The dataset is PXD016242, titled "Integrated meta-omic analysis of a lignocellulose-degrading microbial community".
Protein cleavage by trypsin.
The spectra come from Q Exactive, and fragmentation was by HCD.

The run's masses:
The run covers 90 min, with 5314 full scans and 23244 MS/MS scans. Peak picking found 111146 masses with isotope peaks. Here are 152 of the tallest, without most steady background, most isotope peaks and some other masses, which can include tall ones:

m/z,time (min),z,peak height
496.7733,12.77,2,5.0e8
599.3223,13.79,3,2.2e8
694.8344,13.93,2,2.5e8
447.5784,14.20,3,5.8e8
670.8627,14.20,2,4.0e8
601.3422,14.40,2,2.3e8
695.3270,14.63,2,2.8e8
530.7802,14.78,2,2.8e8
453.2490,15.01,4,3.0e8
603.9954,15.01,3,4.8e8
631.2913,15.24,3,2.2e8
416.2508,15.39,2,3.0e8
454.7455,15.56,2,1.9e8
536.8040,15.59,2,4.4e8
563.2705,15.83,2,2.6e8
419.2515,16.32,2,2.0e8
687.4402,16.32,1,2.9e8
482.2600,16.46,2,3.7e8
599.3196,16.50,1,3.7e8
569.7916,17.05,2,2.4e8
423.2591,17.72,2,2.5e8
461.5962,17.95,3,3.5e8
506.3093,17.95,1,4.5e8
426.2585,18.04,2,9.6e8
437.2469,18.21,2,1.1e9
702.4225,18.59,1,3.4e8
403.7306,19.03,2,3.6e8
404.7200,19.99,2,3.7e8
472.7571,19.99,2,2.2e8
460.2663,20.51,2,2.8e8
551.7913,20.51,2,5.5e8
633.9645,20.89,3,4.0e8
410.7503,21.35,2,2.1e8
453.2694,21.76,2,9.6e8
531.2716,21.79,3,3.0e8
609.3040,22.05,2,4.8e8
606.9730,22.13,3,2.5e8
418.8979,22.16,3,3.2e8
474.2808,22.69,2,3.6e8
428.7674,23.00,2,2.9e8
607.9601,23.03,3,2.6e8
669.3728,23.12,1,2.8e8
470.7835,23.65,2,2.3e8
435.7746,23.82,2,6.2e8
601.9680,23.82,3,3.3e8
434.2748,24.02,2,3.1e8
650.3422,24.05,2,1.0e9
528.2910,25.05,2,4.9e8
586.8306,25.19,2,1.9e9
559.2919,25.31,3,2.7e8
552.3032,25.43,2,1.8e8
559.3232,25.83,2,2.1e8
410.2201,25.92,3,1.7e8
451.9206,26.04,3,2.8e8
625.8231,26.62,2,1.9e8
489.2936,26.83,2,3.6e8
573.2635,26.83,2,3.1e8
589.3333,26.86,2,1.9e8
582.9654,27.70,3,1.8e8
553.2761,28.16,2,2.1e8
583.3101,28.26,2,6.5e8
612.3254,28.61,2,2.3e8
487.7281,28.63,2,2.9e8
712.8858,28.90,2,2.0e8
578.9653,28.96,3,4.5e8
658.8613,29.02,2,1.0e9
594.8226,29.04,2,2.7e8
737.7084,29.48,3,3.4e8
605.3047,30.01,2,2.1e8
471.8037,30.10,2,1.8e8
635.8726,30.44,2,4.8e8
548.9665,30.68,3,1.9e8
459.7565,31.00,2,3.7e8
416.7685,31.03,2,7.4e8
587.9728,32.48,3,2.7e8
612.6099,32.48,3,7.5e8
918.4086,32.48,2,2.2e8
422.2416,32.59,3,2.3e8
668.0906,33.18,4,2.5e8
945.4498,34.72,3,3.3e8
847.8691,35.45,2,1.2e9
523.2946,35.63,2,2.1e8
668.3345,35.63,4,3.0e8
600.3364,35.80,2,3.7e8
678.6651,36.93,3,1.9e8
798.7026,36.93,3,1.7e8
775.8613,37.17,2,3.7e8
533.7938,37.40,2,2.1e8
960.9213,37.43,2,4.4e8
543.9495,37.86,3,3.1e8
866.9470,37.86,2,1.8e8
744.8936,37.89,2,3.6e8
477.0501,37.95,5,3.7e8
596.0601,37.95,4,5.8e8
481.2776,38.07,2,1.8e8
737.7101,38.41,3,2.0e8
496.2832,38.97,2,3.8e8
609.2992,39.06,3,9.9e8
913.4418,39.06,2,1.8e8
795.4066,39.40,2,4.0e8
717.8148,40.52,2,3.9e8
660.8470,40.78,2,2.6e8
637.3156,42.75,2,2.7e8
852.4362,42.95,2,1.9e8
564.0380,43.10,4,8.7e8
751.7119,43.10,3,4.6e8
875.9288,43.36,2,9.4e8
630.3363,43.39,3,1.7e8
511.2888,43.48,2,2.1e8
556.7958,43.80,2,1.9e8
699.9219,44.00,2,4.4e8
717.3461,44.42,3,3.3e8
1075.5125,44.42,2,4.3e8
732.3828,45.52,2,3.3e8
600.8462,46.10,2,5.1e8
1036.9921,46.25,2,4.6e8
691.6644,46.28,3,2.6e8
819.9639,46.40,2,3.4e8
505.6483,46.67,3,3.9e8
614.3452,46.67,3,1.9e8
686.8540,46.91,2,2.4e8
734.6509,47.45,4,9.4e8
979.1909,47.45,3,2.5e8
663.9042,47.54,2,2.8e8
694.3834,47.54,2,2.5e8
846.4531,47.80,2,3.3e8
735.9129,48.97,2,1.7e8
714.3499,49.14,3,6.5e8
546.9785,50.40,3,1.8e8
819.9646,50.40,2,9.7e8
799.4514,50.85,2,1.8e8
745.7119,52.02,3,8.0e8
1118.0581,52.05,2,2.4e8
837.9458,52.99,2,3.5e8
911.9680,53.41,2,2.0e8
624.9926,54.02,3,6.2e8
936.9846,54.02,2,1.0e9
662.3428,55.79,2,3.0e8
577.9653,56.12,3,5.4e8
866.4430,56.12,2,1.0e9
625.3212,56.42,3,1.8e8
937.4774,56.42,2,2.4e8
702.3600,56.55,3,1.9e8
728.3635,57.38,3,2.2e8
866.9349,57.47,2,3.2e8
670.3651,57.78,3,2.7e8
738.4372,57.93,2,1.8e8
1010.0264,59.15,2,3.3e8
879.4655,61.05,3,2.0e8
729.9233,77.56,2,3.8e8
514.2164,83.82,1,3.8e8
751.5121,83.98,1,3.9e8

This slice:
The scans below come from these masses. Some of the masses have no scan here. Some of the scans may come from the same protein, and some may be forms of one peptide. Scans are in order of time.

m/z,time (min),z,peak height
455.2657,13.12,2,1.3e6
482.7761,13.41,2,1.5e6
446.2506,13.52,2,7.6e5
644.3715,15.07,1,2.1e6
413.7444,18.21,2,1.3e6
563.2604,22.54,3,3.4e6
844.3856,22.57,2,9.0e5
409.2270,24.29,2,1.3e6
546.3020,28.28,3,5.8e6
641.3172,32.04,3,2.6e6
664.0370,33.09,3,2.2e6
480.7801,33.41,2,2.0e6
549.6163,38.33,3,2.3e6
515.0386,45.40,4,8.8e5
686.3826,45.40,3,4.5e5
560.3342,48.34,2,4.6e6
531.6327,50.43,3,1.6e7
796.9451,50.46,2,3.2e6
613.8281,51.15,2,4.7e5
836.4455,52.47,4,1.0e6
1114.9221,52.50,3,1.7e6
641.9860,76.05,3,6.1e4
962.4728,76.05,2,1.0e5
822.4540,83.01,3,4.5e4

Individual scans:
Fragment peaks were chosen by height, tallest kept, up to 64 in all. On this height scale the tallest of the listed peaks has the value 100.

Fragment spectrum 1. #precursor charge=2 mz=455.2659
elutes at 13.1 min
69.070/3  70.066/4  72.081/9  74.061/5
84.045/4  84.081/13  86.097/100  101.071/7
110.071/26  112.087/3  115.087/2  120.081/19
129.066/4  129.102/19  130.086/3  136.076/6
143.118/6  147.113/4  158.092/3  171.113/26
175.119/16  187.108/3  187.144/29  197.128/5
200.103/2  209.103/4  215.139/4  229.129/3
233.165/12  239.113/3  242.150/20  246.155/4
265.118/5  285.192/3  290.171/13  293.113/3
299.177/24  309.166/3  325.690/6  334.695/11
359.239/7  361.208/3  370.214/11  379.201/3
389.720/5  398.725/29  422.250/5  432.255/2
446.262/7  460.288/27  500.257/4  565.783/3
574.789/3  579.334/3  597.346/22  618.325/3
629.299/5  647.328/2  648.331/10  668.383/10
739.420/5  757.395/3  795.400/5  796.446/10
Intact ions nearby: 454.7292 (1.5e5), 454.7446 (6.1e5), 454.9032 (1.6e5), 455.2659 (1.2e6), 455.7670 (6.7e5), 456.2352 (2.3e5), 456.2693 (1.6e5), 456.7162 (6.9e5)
Proposed peptide: no confident match

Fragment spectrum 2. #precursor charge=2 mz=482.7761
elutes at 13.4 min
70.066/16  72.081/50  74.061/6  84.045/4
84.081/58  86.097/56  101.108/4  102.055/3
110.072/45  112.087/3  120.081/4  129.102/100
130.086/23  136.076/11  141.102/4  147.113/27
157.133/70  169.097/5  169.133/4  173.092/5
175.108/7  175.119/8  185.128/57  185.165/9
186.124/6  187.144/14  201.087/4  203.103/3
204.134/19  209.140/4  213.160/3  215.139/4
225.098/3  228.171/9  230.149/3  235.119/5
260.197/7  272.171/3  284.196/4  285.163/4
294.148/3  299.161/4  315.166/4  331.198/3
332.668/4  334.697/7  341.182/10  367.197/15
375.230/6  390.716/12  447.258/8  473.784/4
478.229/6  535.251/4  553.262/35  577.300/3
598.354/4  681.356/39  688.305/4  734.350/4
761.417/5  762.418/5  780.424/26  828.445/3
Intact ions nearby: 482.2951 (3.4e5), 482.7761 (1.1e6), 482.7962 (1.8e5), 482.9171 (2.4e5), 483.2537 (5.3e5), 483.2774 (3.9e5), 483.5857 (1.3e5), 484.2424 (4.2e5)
Proposed peptide: ALVKGEYGK (99%)
Source protein: Pyruvate carboxylase subunit B (pycB, L7VMY5, Thermoclostridium stercorarium)
Annotated peaks: 147.113: y1 +K | 204.134: y2 +G | 367.197: y3 +Y | 553.262: y5 +GE | 681.356: y6 +K | 341.182: y6(2+) | 780.424: y7 +V | 390.716: y7(2+) | 447.258: y8(2+) +L | 185.128: b2 +AL | 284.196: b3 +V | 598.354: b6 +KGE | 761.417: b7 +Y | 129.102: y1-H2O | 130.086: y1-NH3 | 186.124: y2-H2O | 478.229: y4-H2O | 535.251: y5-H2O | 332.668: y6-NH3(2+) | 762.418: y7-H2O | 157.133: a2 | 185.165: int. LV-CO | 213.160: int. LV | 228.171: int. VK | 315.166: int. KGE | 72.081: immonium V | 84.045: immonium E-H2O | 84.081: immonium K-NH3 | 86.097: immonium L/I | 101.108: immonium K | 102.055: immonium E | 136.076: immonium Y

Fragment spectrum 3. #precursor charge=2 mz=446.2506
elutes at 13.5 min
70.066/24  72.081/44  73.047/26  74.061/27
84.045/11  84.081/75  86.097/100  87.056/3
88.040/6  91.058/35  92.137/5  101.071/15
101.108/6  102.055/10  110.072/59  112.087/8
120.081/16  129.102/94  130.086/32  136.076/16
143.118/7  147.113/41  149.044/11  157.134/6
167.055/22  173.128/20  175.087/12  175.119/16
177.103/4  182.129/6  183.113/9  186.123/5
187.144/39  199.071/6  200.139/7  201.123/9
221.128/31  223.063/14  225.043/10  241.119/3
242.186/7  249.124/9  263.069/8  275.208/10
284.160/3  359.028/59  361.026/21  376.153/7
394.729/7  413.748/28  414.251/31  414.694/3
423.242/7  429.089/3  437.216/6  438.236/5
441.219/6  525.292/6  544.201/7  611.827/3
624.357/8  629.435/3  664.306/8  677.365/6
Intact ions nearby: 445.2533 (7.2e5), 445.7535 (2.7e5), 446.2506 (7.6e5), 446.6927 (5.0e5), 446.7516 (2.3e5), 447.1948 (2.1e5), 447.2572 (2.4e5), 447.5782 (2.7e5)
Proposed peptide: M[+15.9949]DIQLKK (35%)
Source protein: Binding-protein-dependent transport systems inner membrane component (Cthe_1019, A3DE72, Acetivibrio thermocellus), if the peptide is right
Annotated peaks: 147.113: y1 +K | 275.208: y2 +K | 629.435: y5 +IQL | 263.069: b2 +M[+15.9949]D | 376.153: b3 +I | 129.102: y1-H2O | 130.086: y1-NH3 | 199.071: b2-CH4SO | 414.251: prec-CH4SO(2+) | 84.045: immonium Q-NH3 | 84.081: immonium K-NH3 | 86.097: immonium L/I | 88.040: immonium D | 101.071: immonium Q | 101.108: immonium K

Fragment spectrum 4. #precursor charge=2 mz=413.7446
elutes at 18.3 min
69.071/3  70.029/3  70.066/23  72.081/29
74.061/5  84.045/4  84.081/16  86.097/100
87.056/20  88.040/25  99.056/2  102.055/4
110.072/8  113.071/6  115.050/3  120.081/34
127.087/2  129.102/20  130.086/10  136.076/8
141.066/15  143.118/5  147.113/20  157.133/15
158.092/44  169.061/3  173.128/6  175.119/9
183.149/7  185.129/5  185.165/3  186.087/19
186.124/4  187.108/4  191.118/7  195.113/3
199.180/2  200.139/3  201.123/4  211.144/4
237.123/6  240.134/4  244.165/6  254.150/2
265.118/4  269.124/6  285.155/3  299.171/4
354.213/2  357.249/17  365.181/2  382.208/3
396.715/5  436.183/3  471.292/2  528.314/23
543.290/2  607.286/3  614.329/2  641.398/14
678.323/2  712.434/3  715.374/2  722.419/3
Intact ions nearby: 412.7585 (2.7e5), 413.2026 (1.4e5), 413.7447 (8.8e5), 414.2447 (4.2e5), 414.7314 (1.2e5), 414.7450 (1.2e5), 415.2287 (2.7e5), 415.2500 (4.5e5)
Proposed peptide: NALGNPIK (99%)
Source protein: Trk system potassium uptake protein TrkA (trkA1, L7VH04, Thermoclostridium stercorarium)
Annotated peaks: 147.113: y1 +K | 357.249: y3 +PI | 471.292: y4 +N | 528.314: y5 +G | 641.398: y6 +L | 712.434: y7 +A | 186.087: b2 +NA | 299.171: b3 +L | 129.102: y1-H2O | 130.086: y1-NH3 | 169.061: b2-NH3 | 87.056: a1 | 158.092: a2 | 157.133: int. AL-CO | 183.149: int. PI-CO | 185.129: int. AL | 211.144: int. PI | 269.124: int. GNP | 285.155: int. LGN | 382.208: int. LGNP | 70.066: immonium P | 84.081: immonium K-NH3 | 86.097: immonium L/I

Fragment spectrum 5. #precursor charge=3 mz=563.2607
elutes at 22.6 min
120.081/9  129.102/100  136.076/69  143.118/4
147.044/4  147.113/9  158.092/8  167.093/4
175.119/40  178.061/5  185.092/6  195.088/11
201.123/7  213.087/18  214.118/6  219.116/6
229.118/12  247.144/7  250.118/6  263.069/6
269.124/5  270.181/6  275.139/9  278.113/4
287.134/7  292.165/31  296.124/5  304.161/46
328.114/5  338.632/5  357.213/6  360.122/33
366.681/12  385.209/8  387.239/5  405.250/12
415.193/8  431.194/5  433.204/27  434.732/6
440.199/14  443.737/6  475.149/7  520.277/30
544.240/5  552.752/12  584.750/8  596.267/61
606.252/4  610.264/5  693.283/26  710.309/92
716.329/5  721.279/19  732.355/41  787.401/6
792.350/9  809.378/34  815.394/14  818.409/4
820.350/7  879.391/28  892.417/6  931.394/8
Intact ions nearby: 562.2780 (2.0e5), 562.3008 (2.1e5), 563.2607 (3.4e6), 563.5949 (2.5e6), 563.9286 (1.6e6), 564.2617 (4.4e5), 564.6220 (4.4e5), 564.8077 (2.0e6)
Proposed peptide: YKIDPDM[+15.9949]VNYEER (98%)
Source protein: Pyruvate carboxylase subunit B (pycB, L7VMY5, Thermoclostridium stercorarium)
Annotated peaks: 175.119: y1 +R | 304.161: y2 +E | 433.204: y3 +E | 596.267: y4 +Y | 710.309: y5 +N | 809.378: y6 +V | 584.750: y9(2+) +PDM[+15.9949] | 292.165: b2 +YK | 405.250: b3 +I | 520.277: b4 +D | 732.355: b6 +PD | 366.681: b6(2+) | 879.391: b7 +M[+15.9949] | 440.199: b7(2+) | 158.092: y1-NH3 | 287.134: y2-NH3 | 415.193: y3-H2O | 693.283: y5-NH3 | 792.350: y6-NH3 | 892.417: y7-CH4SO | 552.752: y9-CH4SO(2+) | 275.139: b2-NH3 | 387.239: b3-H2O | 815.394: b7-CH4SO | 431.194: b7-H2O(2+) | 185.092: int. DP-CO | 201.123: int. ID-CO | 213.087: int. DP | 214.118: int. VN | 229.118: int. ID | 250.118: int. NY-CO | 263.069: int. DM[+15.9949] | 278.113: int. NY | 328.114: int. DPD | 357.213: int. KID | 360.122: int. PDM[+15.9949] | 475.149: int. DPDM[+15.9949] | 136.076: immonium Y

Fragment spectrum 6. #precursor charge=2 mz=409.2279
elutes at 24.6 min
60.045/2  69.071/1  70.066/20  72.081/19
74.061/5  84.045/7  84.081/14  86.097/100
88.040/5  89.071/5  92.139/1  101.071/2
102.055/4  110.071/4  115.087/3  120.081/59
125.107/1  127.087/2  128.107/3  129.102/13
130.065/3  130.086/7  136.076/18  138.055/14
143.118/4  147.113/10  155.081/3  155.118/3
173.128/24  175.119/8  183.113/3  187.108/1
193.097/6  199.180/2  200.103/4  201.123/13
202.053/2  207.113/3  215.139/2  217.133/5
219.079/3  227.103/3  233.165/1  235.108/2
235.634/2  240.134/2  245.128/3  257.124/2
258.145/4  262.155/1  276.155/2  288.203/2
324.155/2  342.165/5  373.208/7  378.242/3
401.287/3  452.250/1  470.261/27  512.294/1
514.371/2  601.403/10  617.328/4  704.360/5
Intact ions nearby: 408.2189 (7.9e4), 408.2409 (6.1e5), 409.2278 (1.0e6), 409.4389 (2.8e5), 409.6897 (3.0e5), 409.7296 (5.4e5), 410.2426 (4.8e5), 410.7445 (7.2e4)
Proposed peptide: unidentified

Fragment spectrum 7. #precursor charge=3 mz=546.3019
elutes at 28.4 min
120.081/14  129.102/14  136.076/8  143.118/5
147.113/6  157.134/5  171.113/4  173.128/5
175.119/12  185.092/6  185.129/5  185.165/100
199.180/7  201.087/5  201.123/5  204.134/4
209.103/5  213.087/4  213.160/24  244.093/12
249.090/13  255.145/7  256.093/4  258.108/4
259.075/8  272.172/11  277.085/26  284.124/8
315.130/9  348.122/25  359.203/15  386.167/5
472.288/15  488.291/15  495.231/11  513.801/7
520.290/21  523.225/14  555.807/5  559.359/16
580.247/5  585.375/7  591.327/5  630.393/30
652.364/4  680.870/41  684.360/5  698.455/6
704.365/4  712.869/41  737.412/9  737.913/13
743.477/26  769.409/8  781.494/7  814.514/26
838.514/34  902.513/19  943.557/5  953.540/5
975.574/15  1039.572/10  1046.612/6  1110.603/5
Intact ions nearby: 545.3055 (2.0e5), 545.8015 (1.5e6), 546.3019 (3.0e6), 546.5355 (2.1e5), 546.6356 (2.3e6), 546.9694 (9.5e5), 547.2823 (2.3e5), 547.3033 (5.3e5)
Proposed peptide: VLGGEAAHGM[+15.9949]LILSPR (99%)
Source protein: phosphoserine transaminase (Cthe_0295, A3DC54, Acetivibrio thermocellus)
Annotated peaks: 175.119: y1 +R | 272.172: y2 +P | 359.203: y3 +S | 472.288: y4 +L | 585.375: y5 +I | 698.455: y6 +L | 902.513: y8 +GM[+15.9949] | 1039.572: y9 +H | 520.290: y9(2+) | 1110.603: y10 +A | 555.807: y10(2+) | 591.327: y11(2+) +A | 684.360: y13(2+) +GE | 712.869: y14(2+) +G | 769.409: y15(2+) +L | 213.160: b2 +VL | 255.145: y2-NH3 | 781.494: y7-CH4SO | 838.514: y8-CH4SO | 975.574: y9-CH4SO | 488.291: y9-CH4SO(2+) | 1046.612: y10-CH4SO | 652.364: y13-CH4SO(2+) | 680.870: y14-CH4SO(2+) | 737.412: y15-CH4SO(2+) | 185.165: a2 | 244.093: int. GGE | 258.108: int. GEA | 315.130: int. GGEA | 737.913: y15-CH4SO(2+) iso1

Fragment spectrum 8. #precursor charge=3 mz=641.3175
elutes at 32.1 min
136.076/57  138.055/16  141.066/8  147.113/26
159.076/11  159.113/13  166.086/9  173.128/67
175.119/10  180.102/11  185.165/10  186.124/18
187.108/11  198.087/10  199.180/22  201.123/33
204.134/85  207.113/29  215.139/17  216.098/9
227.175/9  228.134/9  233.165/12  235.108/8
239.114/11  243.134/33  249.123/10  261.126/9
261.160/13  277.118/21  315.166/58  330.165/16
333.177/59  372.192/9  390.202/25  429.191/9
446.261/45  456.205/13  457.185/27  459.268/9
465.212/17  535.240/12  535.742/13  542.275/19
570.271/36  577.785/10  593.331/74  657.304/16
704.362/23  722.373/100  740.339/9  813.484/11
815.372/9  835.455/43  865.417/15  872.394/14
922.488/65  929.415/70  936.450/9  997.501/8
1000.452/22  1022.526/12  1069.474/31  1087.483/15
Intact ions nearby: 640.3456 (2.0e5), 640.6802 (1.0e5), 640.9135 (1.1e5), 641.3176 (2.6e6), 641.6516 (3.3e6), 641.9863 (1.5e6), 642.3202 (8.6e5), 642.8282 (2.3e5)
Proposed peptide: SAIP[+15.9949]EKSNEDIEGEFLK (35%)
Source protein: Amidohydrolase 3 domain-containing protein (SAMN05660923_01820, A0A1H2ZF91, Tepidimicrobium xylanilyticum), if the peptide is right
Annotated peaks: 147.113: y1 +K | 204.134: y3(2+) +FL | 593.331: y5 +GE | 722.373: y6 +E | 835.455: y7 +I | 159.076: b2 +SA | 1087.483: b10 | 704.362: y6-H2O | 141.066: b2-H2O | 1069.474: b10-H2O | 535.240: b10-H2O(2+) | 535.742: b10-NH3(2+) | 372.192: int. EFL-H2O | 390.202: int. EFL

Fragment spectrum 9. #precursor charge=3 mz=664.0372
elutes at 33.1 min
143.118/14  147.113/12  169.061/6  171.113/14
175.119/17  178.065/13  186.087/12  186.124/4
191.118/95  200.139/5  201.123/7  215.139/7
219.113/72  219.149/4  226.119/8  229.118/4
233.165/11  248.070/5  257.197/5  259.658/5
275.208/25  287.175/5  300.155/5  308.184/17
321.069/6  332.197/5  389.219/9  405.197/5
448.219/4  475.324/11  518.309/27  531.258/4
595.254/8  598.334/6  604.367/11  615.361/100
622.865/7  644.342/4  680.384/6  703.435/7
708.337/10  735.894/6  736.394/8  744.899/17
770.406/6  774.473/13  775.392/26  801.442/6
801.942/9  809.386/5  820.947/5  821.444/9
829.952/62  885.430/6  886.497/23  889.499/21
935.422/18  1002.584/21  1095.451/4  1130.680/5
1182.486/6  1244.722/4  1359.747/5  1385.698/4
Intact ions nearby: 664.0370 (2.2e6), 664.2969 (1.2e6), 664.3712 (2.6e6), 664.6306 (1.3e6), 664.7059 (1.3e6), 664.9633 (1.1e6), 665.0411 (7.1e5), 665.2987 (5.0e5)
Proposed peptide: unknown

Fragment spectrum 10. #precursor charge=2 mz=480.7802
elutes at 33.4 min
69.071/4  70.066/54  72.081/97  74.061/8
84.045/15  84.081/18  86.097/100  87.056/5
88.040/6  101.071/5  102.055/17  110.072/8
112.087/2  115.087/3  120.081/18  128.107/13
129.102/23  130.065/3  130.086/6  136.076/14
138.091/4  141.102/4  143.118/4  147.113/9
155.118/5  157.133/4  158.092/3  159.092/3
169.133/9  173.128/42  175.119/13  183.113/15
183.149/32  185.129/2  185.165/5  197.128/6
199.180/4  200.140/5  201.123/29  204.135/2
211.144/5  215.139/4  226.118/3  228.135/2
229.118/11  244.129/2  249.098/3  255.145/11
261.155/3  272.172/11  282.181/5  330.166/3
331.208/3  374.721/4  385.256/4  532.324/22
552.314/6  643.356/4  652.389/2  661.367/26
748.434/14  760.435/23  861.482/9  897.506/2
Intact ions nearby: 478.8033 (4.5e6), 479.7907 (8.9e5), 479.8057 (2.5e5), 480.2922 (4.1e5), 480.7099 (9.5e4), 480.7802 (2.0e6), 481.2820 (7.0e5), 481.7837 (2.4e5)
Proposed peptide: VTVEFIPR (99%)
Source protein: DUF4340 domain-containing protein (Cthe_2709, A3DIX9, Acetivibrio thermocellus)
Annotated peaks: 175.119: y1 +R | 272.172: y2 +P | 385.256: y3 +I | 532.324: y4 +F | 661.367: y5 +E | 760.435: y6 +V | 861.482: y7 +T | 201.123: b2 +VT | 158.092: y1-NH3 | 255.145: y2-NH3 | 643.356: y5-H2O | 183.113: b2-H2O | 282.181: b3-H2O | 173.128: a2 | 183.149: int. IP-CO | 211.144: int. IP | 229.118: int. VE | 330.166: int. TVE | 70.066: immonium P | 72.081: immonium V | 74.061: immonium T | 84.045: immonium E-H2O | 86.097: immonium L/I | 102.055: immonium E | 112.087: immonium R-NH3 | 120.081: immonium F

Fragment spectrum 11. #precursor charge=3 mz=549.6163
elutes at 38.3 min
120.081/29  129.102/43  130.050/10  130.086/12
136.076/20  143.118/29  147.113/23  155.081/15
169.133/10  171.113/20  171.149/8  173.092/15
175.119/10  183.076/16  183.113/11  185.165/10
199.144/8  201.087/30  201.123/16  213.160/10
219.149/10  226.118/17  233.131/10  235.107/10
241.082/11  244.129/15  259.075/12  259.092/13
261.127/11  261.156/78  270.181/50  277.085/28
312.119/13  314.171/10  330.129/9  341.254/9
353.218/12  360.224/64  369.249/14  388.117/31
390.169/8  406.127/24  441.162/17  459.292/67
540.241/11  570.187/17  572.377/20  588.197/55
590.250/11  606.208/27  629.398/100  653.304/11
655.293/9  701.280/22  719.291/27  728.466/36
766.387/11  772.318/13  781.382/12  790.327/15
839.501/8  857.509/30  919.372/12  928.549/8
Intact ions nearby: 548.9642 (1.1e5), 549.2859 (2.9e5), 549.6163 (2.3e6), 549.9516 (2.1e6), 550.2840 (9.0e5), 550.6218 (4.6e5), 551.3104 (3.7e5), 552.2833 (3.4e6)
Proposed peptide: unidentified

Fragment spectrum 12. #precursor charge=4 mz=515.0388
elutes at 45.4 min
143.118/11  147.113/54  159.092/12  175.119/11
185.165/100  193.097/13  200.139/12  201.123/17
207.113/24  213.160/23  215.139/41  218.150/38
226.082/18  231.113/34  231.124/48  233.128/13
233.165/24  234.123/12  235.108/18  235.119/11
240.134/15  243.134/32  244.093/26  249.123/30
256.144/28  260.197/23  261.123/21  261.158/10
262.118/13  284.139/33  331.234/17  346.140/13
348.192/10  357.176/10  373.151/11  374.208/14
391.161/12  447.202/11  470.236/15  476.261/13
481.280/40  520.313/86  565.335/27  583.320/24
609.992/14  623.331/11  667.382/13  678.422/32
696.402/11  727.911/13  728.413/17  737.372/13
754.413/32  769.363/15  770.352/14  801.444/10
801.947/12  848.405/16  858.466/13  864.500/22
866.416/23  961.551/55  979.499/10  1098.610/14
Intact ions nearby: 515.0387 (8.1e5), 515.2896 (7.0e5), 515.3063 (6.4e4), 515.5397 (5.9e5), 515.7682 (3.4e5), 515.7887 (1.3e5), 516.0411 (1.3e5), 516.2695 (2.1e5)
Proposed peptide: VIENFVEKHPWISFLAK (99%)
Source protein: phosphoserine transaminase (Cthe_0295, A3DC54, Acetivibrio thermocellus)
Annotated peaks: 147.113: y1 +K | 218.150: y2 +A | 331.234: y3 +L | 565.335: y5 +SF | 678.422: y6 +I | 864.500: y7 +W | 961.551: y8 +P | 481.280: y8(2+) | 1098.610: y9 +H | 727.911: y12(2+) +VEK | 801.444: y13(2+) +F | 858.466: y14(2+) +N | 213.160: b2 +VI | 200.139: y2-H2O | 201.123: y2-NH3 | 185.165: a2 | 348.192: int. ISF | 357.176: int. IEN | 373.151: int. ENF-H2O | 391.161: int. ENF | 159.092: immonium W | 728.413: y12(2+) iso1 | 801.947: y13(2+) iso1

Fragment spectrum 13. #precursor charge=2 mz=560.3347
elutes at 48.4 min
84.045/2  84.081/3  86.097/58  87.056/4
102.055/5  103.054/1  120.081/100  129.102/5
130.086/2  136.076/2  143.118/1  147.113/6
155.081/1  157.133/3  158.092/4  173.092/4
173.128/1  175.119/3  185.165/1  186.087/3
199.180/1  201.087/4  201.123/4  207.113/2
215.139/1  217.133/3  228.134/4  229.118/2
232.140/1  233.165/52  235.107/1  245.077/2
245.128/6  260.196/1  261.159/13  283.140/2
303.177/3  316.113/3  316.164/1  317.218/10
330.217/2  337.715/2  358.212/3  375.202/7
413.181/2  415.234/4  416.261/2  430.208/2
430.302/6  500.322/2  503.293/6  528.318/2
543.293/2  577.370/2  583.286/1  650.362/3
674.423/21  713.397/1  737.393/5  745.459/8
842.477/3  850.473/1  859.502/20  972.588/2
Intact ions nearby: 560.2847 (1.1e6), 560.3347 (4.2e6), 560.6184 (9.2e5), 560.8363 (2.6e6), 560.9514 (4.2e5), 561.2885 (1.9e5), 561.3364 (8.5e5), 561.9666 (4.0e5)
Proposed peptide: FLNAPFIGLK (99%)
Source protein: Binding-protein-dependent transport systems inner membrane component (Cthe_1019, A3DE72, Acetivibrio thermocellus)
Annotated peaks: 147.113: y1 +K | 260.196: y2 +L | 317.218: y3 +G | 430.302: y4 +I | 577.370: y5 +F | 674.423: y6 +P | 337.715: y6(2+) | 745.459: y7 +A | 859.502: y8 +N | 972.588: y9 +L | 261.159: b2 +FL | 375.202: b3 +N | 543.293: b5 +AP | 129.102: y1-H2O | 130.086: y1-NH3 | 842.477: y8-NH3 | 233.165: a2 | 158.092: int. NA-CO | 186.087: int. NA | 217.133: int. PF-CO | 228.134: int. LN | 245.128: int. PF | 283.140: int. NAP | 316.164: int. APF | 358.212: int. PFI | 415.234: int. PFIG | 430.208: int. NAPF | 528.318: int. PFIGL | 84.081: immonium K-NH3 | 86.097: immonium L/I | 87.056: immonium N | 120.081: immonium F
Probable co-eluting peptide: AEDIEAAELSFSLAGR (3+), giving 175.119: y1 | 201.087: b2 | 232.140: y2 | 303.177: y3 | 316.113: b3 | 416.261: y4 | 503.293: y5 | 650.362: y6 | 737.393: y7 | 850.473: y8

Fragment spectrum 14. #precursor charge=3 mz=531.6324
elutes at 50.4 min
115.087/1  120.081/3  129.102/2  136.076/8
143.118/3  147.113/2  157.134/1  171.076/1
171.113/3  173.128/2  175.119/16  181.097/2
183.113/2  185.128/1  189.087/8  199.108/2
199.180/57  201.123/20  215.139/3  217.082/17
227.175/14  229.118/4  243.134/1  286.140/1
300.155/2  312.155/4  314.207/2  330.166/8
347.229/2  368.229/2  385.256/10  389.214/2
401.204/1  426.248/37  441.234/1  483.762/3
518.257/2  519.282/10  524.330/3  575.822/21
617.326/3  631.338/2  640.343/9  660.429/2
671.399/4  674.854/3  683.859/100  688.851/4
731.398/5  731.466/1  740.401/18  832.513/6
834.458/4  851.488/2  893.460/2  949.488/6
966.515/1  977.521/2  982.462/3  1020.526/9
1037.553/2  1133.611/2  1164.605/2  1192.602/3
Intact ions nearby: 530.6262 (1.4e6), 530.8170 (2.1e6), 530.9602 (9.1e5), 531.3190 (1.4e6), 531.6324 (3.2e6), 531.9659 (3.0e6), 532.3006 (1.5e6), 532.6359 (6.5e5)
Proposed peptide: LLSEIADYFRPLR (99%)
Source protein: Pyruvate carboxylase subunit B (pycB, L7VMY5, Thermoclostridium stercorarium)
Annotated peaks: 175.119: y1 +R | 385.256: y3 +PL | 851.488: y6 +YFR | 426.248: y6(2+) | 966.515: y7 +D | 483.762: y7(2+) | 1037.553: y8 +A | 519.282: y8(2+) | 575.822: y9(2+) +I | 640.343: y10(2+) +E | 683.859: y11(2+) +S | 740.401: y12(2+) +L | 227.175: b2 +LL | 314.207: b3 +S | 368.229: y3-NH3 | 524.330: y4-NH3 | 671.399: y5-NH3 | 834.458: y6-NH3 | 949.488: y7-NH3 | 1020.526: y8-NH3 | 1133.611: y9-NH3 | 631.338: y10-H2O(2+) | 674.854: y11-H2O(2+) | 731.398: y12-H2O(2+) | 199.180: a2 | 157.134: int. IA-CO | 173.128: int. LS-CO | 183.113: int. LS-H2O | 185.128: int. IA | 189.087: int. SE-CO | 201.123: int. LS | 215.139: int. EI-CO | 217.082: int. SE | 243.134: int. EI | 300.155: int. IAD | 312.155: int. LSE-H2O | 330.166: int. LSE | 401.204: int. SEIA | 120.081: immonium F | 136.076: immonium Y

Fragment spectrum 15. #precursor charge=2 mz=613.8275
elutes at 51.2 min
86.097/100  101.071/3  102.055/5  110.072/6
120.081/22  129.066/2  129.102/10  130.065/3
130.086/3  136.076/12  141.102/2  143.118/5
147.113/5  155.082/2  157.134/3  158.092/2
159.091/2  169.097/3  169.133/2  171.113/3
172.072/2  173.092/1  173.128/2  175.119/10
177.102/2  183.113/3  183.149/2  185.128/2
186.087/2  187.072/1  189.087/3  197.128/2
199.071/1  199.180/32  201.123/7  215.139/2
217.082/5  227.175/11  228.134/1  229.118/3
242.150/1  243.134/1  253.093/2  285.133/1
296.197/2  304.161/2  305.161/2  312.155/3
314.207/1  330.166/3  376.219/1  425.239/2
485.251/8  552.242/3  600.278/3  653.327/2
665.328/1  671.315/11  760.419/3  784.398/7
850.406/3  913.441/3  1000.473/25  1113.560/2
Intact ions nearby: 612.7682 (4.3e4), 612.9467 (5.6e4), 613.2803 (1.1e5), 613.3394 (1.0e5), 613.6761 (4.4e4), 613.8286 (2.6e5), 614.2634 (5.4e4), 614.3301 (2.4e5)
Against scan 14, this peptide measures about 366.23 Da lighter. Recurring here: that scan's b2, b3 and y1. Shifted by that mass: that scan's y6 to 485.251 (y3 here), y7 to 600.278 (y4 here), y8 to 671.315 (y5 here).
Proposed peptide: LLSEIADYFR (99%)
Source protein: Pyruvate carboxylase subunit B (pycB, L7VMY5, Thermoclostridium stercorarium)
Annotated peaks: 175.119: y1 +R | 485.251: y3 +YF | 600.278: y4 +D | 671.315: y5 +A | 784.398: y6 +I | 913.441: y7 +E | 1000.473: y8 +S | 1113.560: y9 +L | 227.175: b2 +LL | 314.207: b3 +S | 158.092: y1-NH3 | 305.161: y2-NH3 | 296.197: b3-H2O | 425.239: b4-H2O | 199.180: a2 | 157.134: int. IA-CO | 173.128: int. LS-CO | 183.113: int. LS-H2O | 185.128: int. IA | 187.072: int. AD | 189.087: int. SE-CO | 199.071: int. SE-H2O | 201.123: int. LS | 215.139: int. EI-CO | 217.082: int. SE | 243.134: int. EI | 312.155: int. LSE-H2O | 330.166: int. LSE | 86.097: immonium L/I | 102.055: immonium E | 120.081: immonium F | 136.076: immonium Y

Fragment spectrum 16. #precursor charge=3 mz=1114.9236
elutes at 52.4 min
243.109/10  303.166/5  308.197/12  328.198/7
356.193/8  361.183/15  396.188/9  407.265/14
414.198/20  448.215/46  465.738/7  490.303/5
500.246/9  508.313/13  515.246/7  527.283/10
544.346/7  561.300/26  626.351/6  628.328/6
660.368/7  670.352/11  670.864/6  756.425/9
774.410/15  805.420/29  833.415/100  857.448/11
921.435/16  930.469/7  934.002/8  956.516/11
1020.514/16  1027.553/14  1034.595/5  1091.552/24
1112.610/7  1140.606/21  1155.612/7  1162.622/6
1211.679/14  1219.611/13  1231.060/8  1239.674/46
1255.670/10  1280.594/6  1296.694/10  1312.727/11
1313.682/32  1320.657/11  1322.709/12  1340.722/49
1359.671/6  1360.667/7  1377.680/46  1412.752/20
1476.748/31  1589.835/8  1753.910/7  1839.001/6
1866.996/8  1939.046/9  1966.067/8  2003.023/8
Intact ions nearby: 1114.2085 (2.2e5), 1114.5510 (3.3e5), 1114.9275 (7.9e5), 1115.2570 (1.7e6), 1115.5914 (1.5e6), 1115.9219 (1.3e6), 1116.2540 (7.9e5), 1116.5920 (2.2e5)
Proposed peptide: VREDLGYPPLVTPTSQIVGTQAVM[+15.9949]NVISGER (99%)
Source protein: Pyruvate carboxylase subunit B (pycB, L7VMY5, Thermoclostridium stercorarium)
Annotated peaks: 361.183: y3 +GER | 448.215: y4 +S | 561.300: y5 +I | 660.368: y6 +V | 774.410: y7 +N | 1020.514: y9 +VM[+15.9949] | 1091.552: y10 +A | 1219.611: y11 +Q | 1320.657: y12 +T | 1377.680: y13 +G | 1476.748: y14 +V | 1589.835: y15 +I | 2003.023: y19 | 1255.670: y24(2+) | 500.246: b4 | 670.352: b6 +LG | 833.415: b7 +Y | 930.469: b8 +P | 465.738: b8(2+) | 1140.606: b10 +PL | 1239.674: b11 +V | 1340.722: b12 +T | 670.864: b12(2+) | 1753.910: b16 | 1866.996: b17 +I | 934.002: b17(2+) | 1966.067: b18 +V | 857.448: y8-CH4SO | 956.516: y9-CH4SO | 1027.553: y10-CH4SO | 1155.612: y11-CH4SO | 1313.682: y13-CH4SO | 1359.671: y13-H2O | 1412.752: y14-CH4SO | 1322.709: b12-H2O | 805.420: a7 | 1112.610: a10 | 1211.679: a11 | 1312.727: a12 | 1839.001: a17 | 308.197: int. PPL | 407.265: int. PPLV | 414.198: int. PTSQ | 508.313: int. PPLVT | 527.283: int. PTSQI | 626.351: int. PTSQIV | 1360.667: y13-H2O iso1

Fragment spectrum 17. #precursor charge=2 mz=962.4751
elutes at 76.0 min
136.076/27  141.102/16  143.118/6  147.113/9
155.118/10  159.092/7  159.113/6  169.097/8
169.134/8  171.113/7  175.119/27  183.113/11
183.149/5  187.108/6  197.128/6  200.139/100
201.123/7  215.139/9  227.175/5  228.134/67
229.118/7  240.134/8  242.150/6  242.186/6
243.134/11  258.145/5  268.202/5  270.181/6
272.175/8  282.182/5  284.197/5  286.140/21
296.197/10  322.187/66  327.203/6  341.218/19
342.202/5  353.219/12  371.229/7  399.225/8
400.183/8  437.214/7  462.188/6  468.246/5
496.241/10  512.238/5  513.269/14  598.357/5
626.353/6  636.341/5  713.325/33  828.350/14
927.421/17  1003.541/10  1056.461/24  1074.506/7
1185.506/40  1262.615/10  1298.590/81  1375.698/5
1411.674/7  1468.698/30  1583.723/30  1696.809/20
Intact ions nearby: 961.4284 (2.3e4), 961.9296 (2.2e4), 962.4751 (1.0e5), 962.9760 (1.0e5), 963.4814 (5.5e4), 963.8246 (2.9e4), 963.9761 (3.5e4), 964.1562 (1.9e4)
Proposed peptide: NILDGILEEVDFEDFR (99%)
Source protein: Uncharacterized protein (Cthe_2302, A3DHS5, Acetivibrio thermocellus)
Annotated peaks: 175.119: y1 +R | 322.187: y2 +F | 437.214: y3 +D | 713.325: y5 +FE | 828.350: y6 +D | 927.421: y7 +V | 1056.461: y8 +E | 1185.506: y9 +E | 1298.590: y10 +L | 1411.674: y11 +I | 1468.698: y12 +G | 1583.723: y13 +D | 1696.809: y14 +L | 228.134: b2 +NI | 341.218: b3 +L | 513.269: b5 +DG | 626.353: b6 +I | 496.241: b5-NH3 | 200.139: a2 | 598.357: a6 | 143.118: int. GI-CO | 171.113: int. GI | 201.123: int. LD-CO | 215.139: int. LE-CO | 227.175: int. IL | 229.118: int. LD | 243.134: int. LE | 284.197: int. GIL | 286.140: int. LDG | 342.202: int. ILD | 399.225: int. ILDG

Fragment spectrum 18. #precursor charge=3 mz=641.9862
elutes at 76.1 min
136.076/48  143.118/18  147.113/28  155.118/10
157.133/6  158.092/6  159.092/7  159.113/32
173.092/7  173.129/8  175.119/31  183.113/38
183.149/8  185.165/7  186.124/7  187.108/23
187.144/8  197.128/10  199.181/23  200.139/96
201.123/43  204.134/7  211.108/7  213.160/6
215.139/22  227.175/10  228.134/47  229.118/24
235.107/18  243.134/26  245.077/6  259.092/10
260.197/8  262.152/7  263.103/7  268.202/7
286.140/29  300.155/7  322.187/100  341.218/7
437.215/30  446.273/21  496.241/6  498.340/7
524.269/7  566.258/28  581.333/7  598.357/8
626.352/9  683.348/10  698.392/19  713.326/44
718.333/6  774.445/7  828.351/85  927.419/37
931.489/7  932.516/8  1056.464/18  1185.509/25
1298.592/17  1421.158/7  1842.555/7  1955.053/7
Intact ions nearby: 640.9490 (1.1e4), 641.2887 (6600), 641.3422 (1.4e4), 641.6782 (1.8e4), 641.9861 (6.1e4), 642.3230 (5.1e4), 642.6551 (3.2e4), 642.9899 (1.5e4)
Same neutral mass as scan 17, at another charge and at about the same time. Shared peaks include scan 17's y2, y3, y5, y6, y7, y8, y9 and y10.
Proposed peptide: NILDGILEEVDFEDFR (99%)
Source protein: Uncharacterized protein (Cthe_2302, A3DHS5, Acetivibrio thermocellus)
Annotated peaks: 175.119: y1 +R | 322.187: y2 +F | 437.215: y3 +D | 566.258: y4 +E | 713.326: y5 +F | 828.351: y6 +D | 927.419: y7 +V | 1056.464: y8 +E | 1185.509: y9 +E | 1298.592: y10 +L | 228.134: b2 +NI | 341.218: b3 +L | 626.352: b6 +DGI | 158.092: y1-NH3 | 211.108: b2-NH3 | 496.241: b5-NH3 | 200.139: a2 | 598.357: a6 | 199.181: int. IL-CO | 201.123: int. LD-CO | 215.139: int. LE-CO | 227.175: int. IL | 229.118: int. LD | 235.107: int. DF-CO | 243.134: int. LE | 245.077: int. ED | 259.092: int. EE | 263.103: int. DF | 286.140: int. LDG

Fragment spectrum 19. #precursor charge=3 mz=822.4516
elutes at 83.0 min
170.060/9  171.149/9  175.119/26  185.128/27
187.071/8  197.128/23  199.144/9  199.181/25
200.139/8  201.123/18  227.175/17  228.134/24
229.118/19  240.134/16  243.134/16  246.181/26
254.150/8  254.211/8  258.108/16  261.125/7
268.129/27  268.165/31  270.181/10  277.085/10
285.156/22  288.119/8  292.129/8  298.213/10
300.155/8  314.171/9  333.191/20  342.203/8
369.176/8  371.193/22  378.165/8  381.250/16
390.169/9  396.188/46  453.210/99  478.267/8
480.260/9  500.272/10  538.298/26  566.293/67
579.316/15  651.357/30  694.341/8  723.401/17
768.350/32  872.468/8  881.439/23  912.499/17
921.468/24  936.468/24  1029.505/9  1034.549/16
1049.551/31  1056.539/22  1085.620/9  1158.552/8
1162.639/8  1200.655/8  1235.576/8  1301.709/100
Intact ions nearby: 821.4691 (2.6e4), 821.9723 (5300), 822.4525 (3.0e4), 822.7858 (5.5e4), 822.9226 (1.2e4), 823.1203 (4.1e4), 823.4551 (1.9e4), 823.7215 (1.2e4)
Proposed peptide: [-17.0265]-QGVQGISDLIAVPGLINLDFADVK (99%)
Source protein: Cell division protein FtsZ (ftsZ, L7VUA2, Thermoclostridium stercorarium)
Annotated peaks: 246.181: y2 +VK | 579.316: y5 +FAD | 694.341: y6 +D | 921.468: y8 +NL | 1034.549: y9 +I | 1301.709: y12 +PGL | 651.357: y12(2+) | 268.129: b3 +[-17.0265]-QGV | 396.188: b4 +Q | 453.210: b5 +G | 566.293: b6 +I | 768.350: b8 +SD | 881.439: b9 +L | 240.134: a3 | 538.298: a6 | 185.128: int. IA | 187.071: int. AD | 197.128: int. VP | 199.181: int. LI-CO | 200.139: int. VQ-CO | 201.123: int. IS | 227.175: int. LI | 228.134: int. VQ | 229.118: int. DL | 254.150: int. VPG | 268.165: int. AVP | 285.156: int. GVQ | 298.213: int. LIA | 342.203: int. DLI | 381.250: int. IAVP

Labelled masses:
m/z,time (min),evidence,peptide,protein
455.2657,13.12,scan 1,unassigned,-
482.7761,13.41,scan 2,ALVKGEYGK,pycB
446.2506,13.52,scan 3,M[+15.9949]DIQLKK (only a guess),"Binding-protein-dependent transport systems inner membrane component (A3DE72), if the peptide is right"
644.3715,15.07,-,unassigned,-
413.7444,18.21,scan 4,NALGNPIK,trkA1
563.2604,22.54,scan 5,YKIDPDM[+15.9949]VNYEER,pycB
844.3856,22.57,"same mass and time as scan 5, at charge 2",YKIDPDM[+15.9949]VNYEER,pycB
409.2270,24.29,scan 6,unassigned,-
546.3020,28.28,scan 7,VLGGEAAHGM[+15.9949]LILSPR,phosphoserine transaminase (A3DC54)
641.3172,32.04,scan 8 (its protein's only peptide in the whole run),SAIP[+15.9949]EKSNEDIEGEFLK (only a guess),"Amidohydrolase 3 domain-containing protein (A0A1H2ZF91), if the peptide is right (rests on one peptide)"
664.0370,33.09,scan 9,unassigned,-
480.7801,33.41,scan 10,VTVEFIPR,DUF4340 domain-containing protein (A3DIX9)
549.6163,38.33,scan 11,unassigned,-
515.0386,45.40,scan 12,VIENFVEKHPWISFLAK,phosphoserine transaminase (A3DC54)
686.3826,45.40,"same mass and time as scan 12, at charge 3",VIENFVEKHPWISFLAK,phosphoserine transaminase (A3DC54)
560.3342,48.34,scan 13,FLNAPFIGLK,Binding-protein-dependent transport systems inner membrane component (A3DE72)
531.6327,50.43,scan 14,LLSEIADYFRPLR,pycB
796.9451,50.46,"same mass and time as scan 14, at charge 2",LLSEIADYFRPLR,pycB
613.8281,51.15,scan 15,LLSEIADYFR,pycB
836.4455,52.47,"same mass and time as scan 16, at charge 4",VREDLGYPPLVTPTSQIVGTQAVM[+15.9949]NVISGER,pycB
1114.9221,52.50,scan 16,VREDLGYPPLVTPTSQIVGTQAVM[+15.9949]NVISGER,pycB
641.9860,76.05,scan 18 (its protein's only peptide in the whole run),NILDGILEEVDFEDFR,Uncharacterized protein (A3DHS5) (rests on one peptide)
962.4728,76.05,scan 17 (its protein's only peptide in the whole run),NILDGILEEVDFEDFR,Uncharacterized protein (A3DHS5) (rests on one peptide)
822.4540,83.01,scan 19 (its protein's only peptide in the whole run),[-17.0265]-QGVQGISDLIAVPGLINLDFADVK,ftsZ (rests on one peptide)

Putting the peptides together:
- Scans 2, 5, 14, 15 and 16: 5 peptides of Pyruvate carboxylase subunit B (pycB, L7VMY5, Thermoclostridium stercorarium). These scans cover residues 261-273, 329-359, 369-377 and 448-460 of its 464 residues.
- Scans 7 and 12: 2 peptides of phosphoserine transaminase (Cthe_0295, A3DC54, Acetivibrio thermocellus). These scans cover residues 191-206 and 279-295 of its 372 residues.